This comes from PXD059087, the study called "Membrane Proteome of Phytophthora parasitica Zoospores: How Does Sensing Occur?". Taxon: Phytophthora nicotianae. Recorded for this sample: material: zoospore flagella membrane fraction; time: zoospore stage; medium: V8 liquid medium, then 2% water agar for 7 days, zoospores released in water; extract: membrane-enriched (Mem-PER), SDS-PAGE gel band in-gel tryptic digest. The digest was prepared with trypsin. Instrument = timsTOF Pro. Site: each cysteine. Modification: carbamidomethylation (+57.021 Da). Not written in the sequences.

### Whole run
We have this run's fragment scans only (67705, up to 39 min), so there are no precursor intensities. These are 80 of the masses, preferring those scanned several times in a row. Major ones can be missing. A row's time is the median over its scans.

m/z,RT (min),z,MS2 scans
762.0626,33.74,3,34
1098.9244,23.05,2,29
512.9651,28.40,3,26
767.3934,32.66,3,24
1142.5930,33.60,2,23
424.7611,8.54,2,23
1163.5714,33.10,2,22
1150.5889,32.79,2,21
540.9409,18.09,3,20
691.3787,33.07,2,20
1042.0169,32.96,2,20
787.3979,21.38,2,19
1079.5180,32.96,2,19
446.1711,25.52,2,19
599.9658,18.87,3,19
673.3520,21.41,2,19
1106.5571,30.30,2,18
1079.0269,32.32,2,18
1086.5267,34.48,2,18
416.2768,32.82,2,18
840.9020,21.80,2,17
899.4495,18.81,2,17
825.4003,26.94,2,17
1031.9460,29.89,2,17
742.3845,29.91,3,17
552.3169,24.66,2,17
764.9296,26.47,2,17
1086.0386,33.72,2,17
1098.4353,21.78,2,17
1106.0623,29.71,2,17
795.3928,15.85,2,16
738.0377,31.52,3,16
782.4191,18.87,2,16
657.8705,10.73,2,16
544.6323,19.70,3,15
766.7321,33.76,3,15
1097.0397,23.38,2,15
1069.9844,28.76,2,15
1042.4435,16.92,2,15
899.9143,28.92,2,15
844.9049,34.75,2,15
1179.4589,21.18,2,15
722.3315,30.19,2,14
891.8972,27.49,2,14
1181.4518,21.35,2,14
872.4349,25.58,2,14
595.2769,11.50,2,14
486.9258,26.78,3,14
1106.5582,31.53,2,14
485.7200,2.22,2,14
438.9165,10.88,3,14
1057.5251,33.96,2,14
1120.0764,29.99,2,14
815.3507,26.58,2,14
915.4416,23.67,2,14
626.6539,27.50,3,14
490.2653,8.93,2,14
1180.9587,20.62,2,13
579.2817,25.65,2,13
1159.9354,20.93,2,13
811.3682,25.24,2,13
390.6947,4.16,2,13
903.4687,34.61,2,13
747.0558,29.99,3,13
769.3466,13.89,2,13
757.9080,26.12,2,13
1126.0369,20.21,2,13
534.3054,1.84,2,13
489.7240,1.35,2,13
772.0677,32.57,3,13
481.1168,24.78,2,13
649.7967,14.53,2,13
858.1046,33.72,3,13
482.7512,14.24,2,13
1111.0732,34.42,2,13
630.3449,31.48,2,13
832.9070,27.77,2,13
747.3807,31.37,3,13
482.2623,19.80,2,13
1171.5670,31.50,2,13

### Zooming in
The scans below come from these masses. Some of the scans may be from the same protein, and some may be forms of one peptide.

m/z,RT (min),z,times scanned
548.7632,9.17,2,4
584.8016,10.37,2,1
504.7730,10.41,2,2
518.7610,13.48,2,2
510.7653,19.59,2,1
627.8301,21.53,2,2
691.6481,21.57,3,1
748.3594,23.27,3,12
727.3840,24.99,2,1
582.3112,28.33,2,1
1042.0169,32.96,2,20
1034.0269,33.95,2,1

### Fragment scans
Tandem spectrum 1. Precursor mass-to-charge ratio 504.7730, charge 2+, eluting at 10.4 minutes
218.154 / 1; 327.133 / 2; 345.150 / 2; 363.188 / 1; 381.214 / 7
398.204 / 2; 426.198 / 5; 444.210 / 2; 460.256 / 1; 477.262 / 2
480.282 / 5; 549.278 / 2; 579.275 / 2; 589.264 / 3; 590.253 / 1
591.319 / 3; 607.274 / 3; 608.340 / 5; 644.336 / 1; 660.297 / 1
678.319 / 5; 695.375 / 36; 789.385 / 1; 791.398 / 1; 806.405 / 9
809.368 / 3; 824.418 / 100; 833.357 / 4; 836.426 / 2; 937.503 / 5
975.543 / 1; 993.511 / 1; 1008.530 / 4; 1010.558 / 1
Assignments: 218.154 [y2]; 381.214 [y3]; 444.210 [internal-ESQV]; 460.256 [y8-H2O^2]; 480.282 [y4]; 591.319 [y5-NH3]; 608.340 [y5]; 695.375 [y6]; 791.398 [b7]; 806.405 [y7-H2O]; 824.418 [y7]; 937.503 [y8]
Matches:
* AIESQVYAK (0.99)

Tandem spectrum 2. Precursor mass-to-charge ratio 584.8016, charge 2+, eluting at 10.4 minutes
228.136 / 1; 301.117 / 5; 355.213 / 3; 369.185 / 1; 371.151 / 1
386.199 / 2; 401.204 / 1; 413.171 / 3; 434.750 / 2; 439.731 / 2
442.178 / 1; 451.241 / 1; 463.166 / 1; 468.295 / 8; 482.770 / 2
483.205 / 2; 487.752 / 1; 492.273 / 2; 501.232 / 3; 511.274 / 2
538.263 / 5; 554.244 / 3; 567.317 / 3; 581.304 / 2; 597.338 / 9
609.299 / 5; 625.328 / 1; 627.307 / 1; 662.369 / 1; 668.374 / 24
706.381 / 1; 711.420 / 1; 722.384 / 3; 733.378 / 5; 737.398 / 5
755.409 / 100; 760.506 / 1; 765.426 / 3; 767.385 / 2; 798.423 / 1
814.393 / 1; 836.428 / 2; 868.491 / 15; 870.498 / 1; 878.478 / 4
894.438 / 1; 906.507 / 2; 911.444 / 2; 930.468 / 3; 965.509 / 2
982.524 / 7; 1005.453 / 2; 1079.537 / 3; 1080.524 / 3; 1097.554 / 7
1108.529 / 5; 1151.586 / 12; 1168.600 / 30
Assignments: 228.136 [internal-NL]; 301.117 [b3]; 355.213 [y3]; 401.204 [internal-LSAE]; 434.750 [y8^2]; 468.295 [y4]; 482.770 [y9-H2O^2]; 501.232 [b5]; 597.338 [y5]; 668.374 [y6]; 737.398 [y7-H2O]; 755.409 [y7]; 814.393 [b8]; 868.491 [y8]; 965.509 [y9-NH3]; 982.524 [y9]; 1080.524 [y10-NH3]; 1097.554 [y10]; 1168.600 [prec]
Matches:
* ADNLSAEIHAK (0.99)

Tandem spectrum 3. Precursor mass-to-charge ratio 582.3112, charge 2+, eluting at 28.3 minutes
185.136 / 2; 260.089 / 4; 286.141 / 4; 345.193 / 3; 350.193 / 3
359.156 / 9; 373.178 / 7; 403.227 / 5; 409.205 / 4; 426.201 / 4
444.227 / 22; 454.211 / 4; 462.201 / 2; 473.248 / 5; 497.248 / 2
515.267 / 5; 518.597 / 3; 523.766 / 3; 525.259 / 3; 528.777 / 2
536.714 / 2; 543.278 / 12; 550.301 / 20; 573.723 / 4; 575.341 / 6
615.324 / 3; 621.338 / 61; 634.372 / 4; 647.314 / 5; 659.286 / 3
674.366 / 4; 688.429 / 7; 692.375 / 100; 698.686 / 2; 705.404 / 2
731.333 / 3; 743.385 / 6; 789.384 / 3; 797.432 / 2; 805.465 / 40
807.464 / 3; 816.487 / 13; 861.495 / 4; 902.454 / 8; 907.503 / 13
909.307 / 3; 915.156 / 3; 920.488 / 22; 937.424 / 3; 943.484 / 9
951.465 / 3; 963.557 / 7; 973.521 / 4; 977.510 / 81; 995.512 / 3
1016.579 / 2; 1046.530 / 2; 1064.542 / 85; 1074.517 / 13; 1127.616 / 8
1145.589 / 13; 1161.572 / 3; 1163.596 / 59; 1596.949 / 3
Assignments: 260.089 [internal-SGD]; 286.141 [internal-GDL]; 359.156 [b4]; 403.227 [y3]; 523.766 [y10-H2O^2]; 543.278 [b6]; 550.301 [y4]; 621.338 [y5]; 674.366 [y6-H2O]; 692.375 [y6]; 805.465 [y7]; 920.488 [y8]; 977.510 [y9]; 1046.530 [y10-H2O]; 1064.542 [y10]
Matches:
* VSGDLAAFVER (0.99)
Another precursor seems to contribute: AEFQIIESVK/2 at m/z 582.32, with 575.341 [y5]; 688.429 [y6]; 816.487 [y7]; 963.557 [y8]

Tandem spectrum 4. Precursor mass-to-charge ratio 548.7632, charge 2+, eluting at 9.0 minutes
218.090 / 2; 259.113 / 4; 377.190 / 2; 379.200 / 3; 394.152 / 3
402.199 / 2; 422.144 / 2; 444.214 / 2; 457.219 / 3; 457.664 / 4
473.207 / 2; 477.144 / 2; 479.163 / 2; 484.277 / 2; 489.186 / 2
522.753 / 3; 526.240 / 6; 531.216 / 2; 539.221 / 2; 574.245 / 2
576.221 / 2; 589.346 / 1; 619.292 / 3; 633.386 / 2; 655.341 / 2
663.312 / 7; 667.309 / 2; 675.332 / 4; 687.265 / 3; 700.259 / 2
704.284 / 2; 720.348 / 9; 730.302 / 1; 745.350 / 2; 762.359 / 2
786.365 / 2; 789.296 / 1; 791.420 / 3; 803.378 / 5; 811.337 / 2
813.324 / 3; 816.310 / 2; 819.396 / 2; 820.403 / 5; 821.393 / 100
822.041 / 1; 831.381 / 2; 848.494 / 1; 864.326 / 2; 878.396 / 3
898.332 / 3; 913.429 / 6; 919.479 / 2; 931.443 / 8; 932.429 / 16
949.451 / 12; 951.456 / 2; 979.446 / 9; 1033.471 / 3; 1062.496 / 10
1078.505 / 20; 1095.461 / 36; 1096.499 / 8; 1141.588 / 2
Assignments: 402.199 [y7-H2O^2]; 619.292 [y5]; 704.284 [b6-H2O]; 720.348 [y6]; 803.378 [y7-H2O]; 821.393 [y7]; 931.443 [y8-H2O]; 932.429 [y8-NH3]; 949.451 [y8]
Matches:
* FQTTEDEVK (0.99)

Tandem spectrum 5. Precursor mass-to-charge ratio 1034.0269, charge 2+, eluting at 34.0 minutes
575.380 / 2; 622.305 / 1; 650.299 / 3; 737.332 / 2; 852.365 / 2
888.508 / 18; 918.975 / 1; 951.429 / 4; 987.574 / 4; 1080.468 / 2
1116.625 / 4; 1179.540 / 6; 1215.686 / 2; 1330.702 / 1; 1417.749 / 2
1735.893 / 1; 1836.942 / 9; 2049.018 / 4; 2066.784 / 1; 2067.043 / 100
Assignments: 575.380 [y5]; 622.305 [a7]; 650.299 [b7]; 737.332 [b8]; 852.365 [b9]; 888.508 [y8]; 918.975 [y18^2]; 951.429 [b10]; 987.574 [y9]; 1080.468 [b11]; 1116.625 [y10]; 1179.540 [b12]; 1215.686 [y11]; 1330.702 [y12]; 1417.749 [y13]; 1735.893 [y17]; 1836.942 [y18]; 2067.043 [prec]
Matches:
* VMTGGGFSDVEVPSELTLTK (0.90)

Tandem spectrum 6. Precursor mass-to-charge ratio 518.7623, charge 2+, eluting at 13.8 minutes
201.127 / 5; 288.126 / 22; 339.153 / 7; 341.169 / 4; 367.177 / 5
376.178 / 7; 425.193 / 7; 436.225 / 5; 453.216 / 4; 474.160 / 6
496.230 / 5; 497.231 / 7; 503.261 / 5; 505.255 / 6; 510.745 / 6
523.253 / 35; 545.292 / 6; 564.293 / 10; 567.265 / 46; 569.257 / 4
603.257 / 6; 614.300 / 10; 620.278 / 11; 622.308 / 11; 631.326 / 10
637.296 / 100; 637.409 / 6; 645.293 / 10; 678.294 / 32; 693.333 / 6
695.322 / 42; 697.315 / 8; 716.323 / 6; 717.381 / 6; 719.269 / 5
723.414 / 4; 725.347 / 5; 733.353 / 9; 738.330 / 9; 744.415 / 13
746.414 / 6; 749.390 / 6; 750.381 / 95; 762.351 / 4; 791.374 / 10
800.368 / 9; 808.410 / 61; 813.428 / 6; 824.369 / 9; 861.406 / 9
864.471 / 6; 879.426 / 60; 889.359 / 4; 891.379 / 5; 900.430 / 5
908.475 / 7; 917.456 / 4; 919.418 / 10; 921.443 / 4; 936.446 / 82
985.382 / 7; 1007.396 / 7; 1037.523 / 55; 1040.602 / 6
Assignments: 201.127 [a2]; 425.193 [y3]; 496.230 [y4]; 567.265 [y5]; 631.326 [y6-CH4SO]; 678.294 [y6-NH3]; 695.322 [y6]; 744.415 [y7-CH4SO]; 791.374 [y7-NH3]; 808.410 [y7]
Matches:
* EVLQAAMM[+15.9949]K (0.50)
* EVLQAAM[+15.9949]MK (0.45)

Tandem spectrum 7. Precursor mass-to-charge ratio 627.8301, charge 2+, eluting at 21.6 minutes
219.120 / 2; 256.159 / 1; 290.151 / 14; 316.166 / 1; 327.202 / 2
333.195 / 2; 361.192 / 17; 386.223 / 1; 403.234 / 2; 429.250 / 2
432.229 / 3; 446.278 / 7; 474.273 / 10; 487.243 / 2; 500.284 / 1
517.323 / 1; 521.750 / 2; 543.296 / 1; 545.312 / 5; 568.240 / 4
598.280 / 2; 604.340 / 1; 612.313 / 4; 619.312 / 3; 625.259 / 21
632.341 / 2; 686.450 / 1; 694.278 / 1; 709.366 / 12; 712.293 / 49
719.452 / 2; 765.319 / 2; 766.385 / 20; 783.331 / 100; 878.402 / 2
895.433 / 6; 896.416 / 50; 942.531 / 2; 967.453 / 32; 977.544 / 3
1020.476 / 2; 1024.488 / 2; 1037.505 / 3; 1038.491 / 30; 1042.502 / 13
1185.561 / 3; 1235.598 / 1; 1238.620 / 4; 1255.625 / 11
Assignments: 521.750 [y9^2]; 612.313 [y5]; 619.312 [prec-NH3^2]; 709.366 [y6]; 766.385 [y7]; 878.402 [y8-NH3]; 895.433 [y8]; 1024.488 [y9-H2O]; 1042.502 [y9]
Matches:
* LVFEGPPENPR (0.90)
Another precursor seems to contribute: AFAAIASGYDDR/2 at m/z 628.80, with 290.151 [b3]; 474.273 [b5]; 545.312 [b6]; 568.240 [y4]; 625.259 [y5]; 632.341 [b7]; 712.293 [y6]; 783.331 [y7]; 896.416 [y8]; 967.453 [b10]; 1038.491 [y10]; 1185.561 [y11]

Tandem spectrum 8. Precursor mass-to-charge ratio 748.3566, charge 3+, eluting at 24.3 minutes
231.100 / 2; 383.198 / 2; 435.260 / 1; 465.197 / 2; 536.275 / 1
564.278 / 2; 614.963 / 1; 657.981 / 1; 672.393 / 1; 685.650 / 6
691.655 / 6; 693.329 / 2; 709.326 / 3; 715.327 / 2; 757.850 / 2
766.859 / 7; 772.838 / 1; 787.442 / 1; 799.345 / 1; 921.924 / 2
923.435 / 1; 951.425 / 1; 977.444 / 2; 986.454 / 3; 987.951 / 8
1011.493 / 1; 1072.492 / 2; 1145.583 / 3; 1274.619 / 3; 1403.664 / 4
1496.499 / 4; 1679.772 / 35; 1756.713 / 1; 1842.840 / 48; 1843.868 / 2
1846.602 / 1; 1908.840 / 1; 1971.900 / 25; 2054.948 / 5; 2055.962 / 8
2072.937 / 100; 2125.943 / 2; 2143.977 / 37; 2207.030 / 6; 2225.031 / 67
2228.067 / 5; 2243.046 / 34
Assignments: 231.100 [internal-TE]; 383.198 [b4-H2O]; 465.197 [internal-ATEY]; 672.393 [y7]; 693.329 [b6-H2O]; 715.327 [y19^3]; 757.850 [y14-H2O^2]; 766.859 [y14^2]; 787.442 [y8]; 921.924 [y16^2]; 951.425 [b8-H2O]; 977.444 [y17-H2O^2]; 986.454 [y17^2]; 1072.492 [y19^2]; 1145.583 [y11]; 1274.619 [y12]; 1403.664 [y13]; 1679.772 [y15]; 1842.840 [y16]; 1908.840 [b17-H2O]; 1971.900 [y17]; 2054.948 [y18-H2O]; 2055.962 [y18-H2O isotope]; 2072.937 [y18]; 2125.943 [y19-H2O]; 2143.977 [y19]; 2243.046 [prec]
Matches:
* VATEYFEEEDDKDVANAVAK (0.99)

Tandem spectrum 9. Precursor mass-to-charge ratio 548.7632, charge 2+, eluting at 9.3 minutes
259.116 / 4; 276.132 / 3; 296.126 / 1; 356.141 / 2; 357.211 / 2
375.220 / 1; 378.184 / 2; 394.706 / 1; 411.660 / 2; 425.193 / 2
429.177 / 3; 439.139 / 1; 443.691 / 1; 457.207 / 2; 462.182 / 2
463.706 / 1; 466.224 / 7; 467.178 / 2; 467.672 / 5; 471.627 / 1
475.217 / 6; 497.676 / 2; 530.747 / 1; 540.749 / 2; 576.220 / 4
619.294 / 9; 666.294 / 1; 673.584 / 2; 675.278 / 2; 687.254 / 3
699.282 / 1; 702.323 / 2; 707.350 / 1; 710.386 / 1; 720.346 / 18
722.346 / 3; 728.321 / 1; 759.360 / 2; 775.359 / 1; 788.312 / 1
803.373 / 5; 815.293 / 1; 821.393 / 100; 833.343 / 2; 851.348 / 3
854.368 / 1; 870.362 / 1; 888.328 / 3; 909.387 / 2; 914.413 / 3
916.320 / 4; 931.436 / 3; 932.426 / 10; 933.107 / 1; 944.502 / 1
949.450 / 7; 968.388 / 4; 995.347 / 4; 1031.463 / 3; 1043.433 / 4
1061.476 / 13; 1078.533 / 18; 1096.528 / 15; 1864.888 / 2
Same precursor as scan 4 and at about the same time. Recurring here: that scan's y5, y6, y7 and y8.
Assignments: 276.132 [b2]; 357.211 [y3-H2O]; 375.220 [y3]; 466.224 [y8-H2O^2]; 619.294 [y5]; 702.323 [y6-H2O]; 720.346 [y6]; 803.373 [y7-H2O]; 821.393 [y7]; 833.343 [b7-H2O]; 851.348 [b7]; 931.436 [y8-H2O]; 932.426 [y8-NH3]; 949.450 [y8]
Matches:
* FQTTEDEVK (0.99)

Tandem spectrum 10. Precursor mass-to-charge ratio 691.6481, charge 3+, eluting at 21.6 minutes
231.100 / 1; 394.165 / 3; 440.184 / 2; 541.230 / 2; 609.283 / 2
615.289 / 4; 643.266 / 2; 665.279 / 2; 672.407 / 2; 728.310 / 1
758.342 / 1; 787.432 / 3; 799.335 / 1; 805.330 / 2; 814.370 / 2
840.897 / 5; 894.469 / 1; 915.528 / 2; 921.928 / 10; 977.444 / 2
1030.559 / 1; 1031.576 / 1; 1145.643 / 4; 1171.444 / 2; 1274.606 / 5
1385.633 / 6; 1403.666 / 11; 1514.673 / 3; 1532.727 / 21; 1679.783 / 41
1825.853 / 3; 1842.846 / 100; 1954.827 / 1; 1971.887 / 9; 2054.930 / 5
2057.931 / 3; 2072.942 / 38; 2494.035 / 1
Compared with scan 8, the neutral mass is about 170.13 Da lighter. Recurring here: scan 8's y7, y8, y13, y15, y16, y16^2 and y17.
Assignments: 231.100 [b2]; 394.165 [b3]; 440.184 [internal-EYF]; 541.230 [b4]; 672.407 [y7]; 758.342 [y14-NH3^2]; 787.432 [y8]; 915.528 [y9]; 921.928 [y16^2]; 977.444 [y17-H2O^2]; 1030.559 [y10]; 1403.666 [y13]; 1532.727 [y14]; 1679.783 [y15]; 1842.846 [y16]; 1971.887 [y17]; 2072.942 [prec]
Matches:
* TEYFEEEDDKDVANAVAK (0.99)

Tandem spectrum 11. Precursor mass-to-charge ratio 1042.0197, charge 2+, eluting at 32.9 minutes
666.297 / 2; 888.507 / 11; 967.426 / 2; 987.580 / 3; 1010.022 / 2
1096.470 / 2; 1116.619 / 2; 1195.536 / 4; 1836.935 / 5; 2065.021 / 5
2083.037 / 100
Compared with scan 5, the neutral mass is about 15.99 Da heavier. Recurring here: scan 5's y8, y9, y10 and y18. Moved by the same mass: that scan's b7 to 666.297, b10 to 967.426, b11 to 1096.470, b12 to 1195.536.
Assignments: 666.297 [b7]; 888.507 [y8]; 967.426 [b10]; 987.580 [y9]; 1010.022 [prec-CH4SO^2]; 1096.470 [b11]; 1116.619 [y10]; 1195.536 [b12]; 1836.935 [y18]; 2083.037 [prec]
Matches:
* VM[+15.9949]TGGGFSDVEVPSELTLTK (0.90)

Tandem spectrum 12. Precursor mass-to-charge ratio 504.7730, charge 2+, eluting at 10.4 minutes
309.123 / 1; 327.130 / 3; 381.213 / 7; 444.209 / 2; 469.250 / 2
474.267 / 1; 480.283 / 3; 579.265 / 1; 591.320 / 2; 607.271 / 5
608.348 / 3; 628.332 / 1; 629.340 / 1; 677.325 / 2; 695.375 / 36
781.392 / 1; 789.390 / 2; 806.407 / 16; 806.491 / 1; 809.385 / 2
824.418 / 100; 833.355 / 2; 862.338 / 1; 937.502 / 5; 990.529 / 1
The same precursor as scan 1 and at about the same time. The peaks in common include that scan's y3, y4, y5, y6, y7 and y8.
Assignments: 381.213 [y3]; 444.209 [internal-ESQV]; 469.250 [y8^2]; 480.283 [y4]; 591.320 [y5-NH3]; 608.348 [y5]; 628.332 [b6]; 695.375 [y6]; 806.407 [y7-H2O]; 824.418 [y7]; 937.502 [y8]
Matches:
* AIESQVYAK (0.99)

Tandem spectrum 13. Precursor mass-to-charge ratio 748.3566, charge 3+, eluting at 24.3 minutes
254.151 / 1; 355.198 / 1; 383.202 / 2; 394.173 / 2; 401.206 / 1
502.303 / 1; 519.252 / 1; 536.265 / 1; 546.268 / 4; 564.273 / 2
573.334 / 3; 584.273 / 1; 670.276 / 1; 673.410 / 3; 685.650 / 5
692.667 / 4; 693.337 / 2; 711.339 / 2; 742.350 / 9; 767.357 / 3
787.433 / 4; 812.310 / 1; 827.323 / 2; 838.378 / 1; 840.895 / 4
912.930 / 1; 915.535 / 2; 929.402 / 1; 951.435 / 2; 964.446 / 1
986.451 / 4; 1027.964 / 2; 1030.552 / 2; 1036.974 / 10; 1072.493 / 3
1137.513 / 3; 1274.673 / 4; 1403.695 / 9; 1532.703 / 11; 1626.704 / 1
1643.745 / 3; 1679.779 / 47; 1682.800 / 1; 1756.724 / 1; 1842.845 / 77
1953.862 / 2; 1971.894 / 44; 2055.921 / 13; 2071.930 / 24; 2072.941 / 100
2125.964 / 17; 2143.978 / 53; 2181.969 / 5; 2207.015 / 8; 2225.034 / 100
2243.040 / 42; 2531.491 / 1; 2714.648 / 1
The same precursor as scan 8 and at about the same time. Recurring here: that scan's y8, y15, y16, y17, y17^2, y18, y19 and y19^2.
Assignments: 254.151 [b3-H2O]; 401.206 [b4]; 502.303 [y5]; 546.268 [b5-H2O]; 564.273 [b5]; 573.334 [y6]; 693.337 [b6-H2O]; 711.339 [b6]; 742.350 [prec-H2O^3]; 787.433 [y8]; 912.930 [y16-H2O^2]; 915.535 [y9]; 986.451 [y17^2]; 1027.964 [y18-H2O^2]; 1030.552 [y10]; 1036.974 [y18^2]; 1072.493 [y19^2]; 1532.703 [y14]; 1679.779 [y15]; 1842.845 [y16]; 1953.862 [y17-H2O]; 1971.894 [y17]; 2055.921 [y18-NH3]; 2072.941 [y18]; 2125.964 [y19-H2O]; 2143.978 [y19]; 2243.040 [prec]
Matches:
* VATEYFEEEDDKDVANAVAK (0.99)

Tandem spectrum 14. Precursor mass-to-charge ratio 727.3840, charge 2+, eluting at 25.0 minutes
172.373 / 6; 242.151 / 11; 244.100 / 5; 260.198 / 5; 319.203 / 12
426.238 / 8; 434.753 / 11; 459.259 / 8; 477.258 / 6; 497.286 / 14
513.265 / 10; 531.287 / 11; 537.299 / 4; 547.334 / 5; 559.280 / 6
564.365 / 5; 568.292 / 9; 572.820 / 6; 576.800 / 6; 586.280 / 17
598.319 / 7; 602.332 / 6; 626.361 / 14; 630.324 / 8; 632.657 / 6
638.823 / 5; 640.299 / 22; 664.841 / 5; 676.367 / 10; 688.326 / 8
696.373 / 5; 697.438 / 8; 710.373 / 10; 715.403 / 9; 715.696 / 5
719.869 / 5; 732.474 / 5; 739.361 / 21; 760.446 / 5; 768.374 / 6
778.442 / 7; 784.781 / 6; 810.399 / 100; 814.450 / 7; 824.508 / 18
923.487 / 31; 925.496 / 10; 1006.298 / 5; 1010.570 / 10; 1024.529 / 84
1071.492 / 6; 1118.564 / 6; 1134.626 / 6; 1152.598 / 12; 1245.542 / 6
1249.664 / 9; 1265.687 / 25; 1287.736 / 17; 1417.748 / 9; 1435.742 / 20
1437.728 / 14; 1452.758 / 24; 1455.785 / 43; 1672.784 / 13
Assignments: 242.151 [internal-LQ]; 513.265 [b5-H2O]; 531.287 [b5]; 568.292 [y10-NH3^2]; 576.800 [y10^2]; 626.361 [b6-H2O]; 640.299 [y5]; 715.403 [b7]; 739.361 [y6]; 810.399 [y7]; 923.487 [y8]; 925.496 [b9-NH3]; 1024.529 [y9]; 1152.598 [y10]; 1265.687 [y11]
Matches:
* STLQTLAVQYSDK (0.99)

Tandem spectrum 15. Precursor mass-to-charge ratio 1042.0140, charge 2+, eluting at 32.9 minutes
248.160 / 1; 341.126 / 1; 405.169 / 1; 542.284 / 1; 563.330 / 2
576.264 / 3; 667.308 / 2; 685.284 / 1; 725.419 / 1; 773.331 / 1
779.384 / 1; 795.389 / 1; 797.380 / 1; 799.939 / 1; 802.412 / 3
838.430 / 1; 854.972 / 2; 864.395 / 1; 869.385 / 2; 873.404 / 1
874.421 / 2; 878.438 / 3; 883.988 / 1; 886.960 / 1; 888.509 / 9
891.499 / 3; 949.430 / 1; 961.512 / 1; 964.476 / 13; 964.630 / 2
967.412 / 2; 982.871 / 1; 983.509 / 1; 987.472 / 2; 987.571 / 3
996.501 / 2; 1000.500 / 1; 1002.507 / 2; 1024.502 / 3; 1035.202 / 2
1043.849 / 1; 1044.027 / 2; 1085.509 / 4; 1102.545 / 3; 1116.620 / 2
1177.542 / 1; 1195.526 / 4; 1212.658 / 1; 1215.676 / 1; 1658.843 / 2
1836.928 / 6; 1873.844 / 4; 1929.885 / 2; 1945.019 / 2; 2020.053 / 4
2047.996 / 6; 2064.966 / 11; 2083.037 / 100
Same precursor as scan 11 and at about the same time. The peaks in common include that scan's b10, b12, y8, y9, y10 and y18.
Assignments: 248.160 [y2]; 802.412 [y15-H2O^2]; 888.509 [y8]; 967.412 [b10]; 987.571 [y9]; 1116.620 [y10]; 1177.542 [b12-H2O]; 1195.526 [b12]; 1215.676 [y11]; 1836.928 [y18]
Matches:
* VM[+15.9949]TGGGFSDVEVPSELTLTK (0.90)

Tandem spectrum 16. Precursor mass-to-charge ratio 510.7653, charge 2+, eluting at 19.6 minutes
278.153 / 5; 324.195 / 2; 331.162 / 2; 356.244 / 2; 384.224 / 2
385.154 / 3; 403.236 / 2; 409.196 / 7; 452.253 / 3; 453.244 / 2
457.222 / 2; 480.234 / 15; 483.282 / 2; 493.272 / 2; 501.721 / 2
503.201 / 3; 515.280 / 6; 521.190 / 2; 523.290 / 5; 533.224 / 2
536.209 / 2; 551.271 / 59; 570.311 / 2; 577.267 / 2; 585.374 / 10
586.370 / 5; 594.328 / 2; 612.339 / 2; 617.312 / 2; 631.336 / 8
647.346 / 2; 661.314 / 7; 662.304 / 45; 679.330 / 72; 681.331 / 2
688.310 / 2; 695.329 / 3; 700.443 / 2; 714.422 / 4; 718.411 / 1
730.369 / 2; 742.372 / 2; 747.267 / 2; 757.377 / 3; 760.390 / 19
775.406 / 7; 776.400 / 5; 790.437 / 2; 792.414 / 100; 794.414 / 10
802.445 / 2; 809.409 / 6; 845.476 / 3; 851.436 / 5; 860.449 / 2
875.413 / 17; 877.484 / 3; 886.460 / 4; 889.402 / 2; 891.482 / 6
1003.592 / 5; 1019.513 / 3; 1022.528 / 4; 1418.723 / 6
Assignments: 278.153 [y2]; 324.195 [b3-H2O]; 384.224 [internal-LQAA]; 409.196 [y3]; 452.253 [b4-H2O]; 480.234 [y4]; 523.290 [b5-H2O]; 551.271 [y5]; 594.328 [b6-H2O]; 612.339 [b6]; 662.304 [y6-NH3]; 679.330 [y6]; 792.414 [y7]; 891.482 [y8]
Matches:
* EVLQAAMMK (0.99)

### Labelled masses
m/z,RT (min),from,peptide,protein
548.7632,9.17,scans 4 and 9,FQTTEDEVK,Uncharacterized protein (A0A0W8DYY4)
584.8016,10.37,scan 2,ADNLSAEIHAK,Uncharacterized protein (A0A0W8DYY4)
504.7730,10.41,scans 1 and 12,AIESQVYAK,Uncharacterized protein (A0A0W8DYY4)
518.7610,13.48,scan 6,EVLQAAMM[+15.9949]K (site uncertain),Uncharacterized protein (A0A0W8DYY4)
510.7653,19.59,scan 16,EVLQAAMMK,Uncharacterized protein (A0A0W8DYY4)
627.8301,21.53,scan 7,LVFEGPPENPR,Eukaryotic translation initiation factor 3 subunit C (A0A0W8C273)
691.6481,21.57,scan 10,TEYFEEEDDKDVANAVAK,Uncharacterized protein (A0A0W8DYY4)
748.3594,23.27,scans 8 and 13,VATEYFEEEDDKDVANAVAK,Uncharacterized protein (A0A0W8DYY4)
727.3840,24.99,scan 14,STLQTLAVQYSDK,Eukaryotic translation initiation factor 3 subunit C (A0A0W8C273)
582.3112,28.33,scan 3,VSGDLAAFVER,Eukaryotic translation initiation factor 3 subunit C (A0A0W8C273)
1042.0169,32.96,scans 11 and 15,VM[+15.9949]TGGGFSDVEVPSELTLTK,Uncharacterized protein (A0A0W8DYY4)
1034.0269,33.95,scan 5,VMTGGGFSDVEVPSELTLTK,Uncharacterized protein (A0A0W8DYY4)

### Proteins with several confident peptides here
- Scans 1, 2, 4, 5, 6, 8, 9, 10, 11, 12, 13, 15 and 16: 7 peptides of Uncharacterized protein (AM587_10004735, A0A0W8DYY4). These scans cover residues 110-147, 154-173, 216-226 and 232-240 of its 923 residues.
- Scans 3, 7 and 14: 3 peptides of Eukaryotic translation initiation factor 3 subunit C (AM587_10016354, A0A0W8C273). These scans cover residues 444-454, 758-768 and 883-895 of its 973 residues.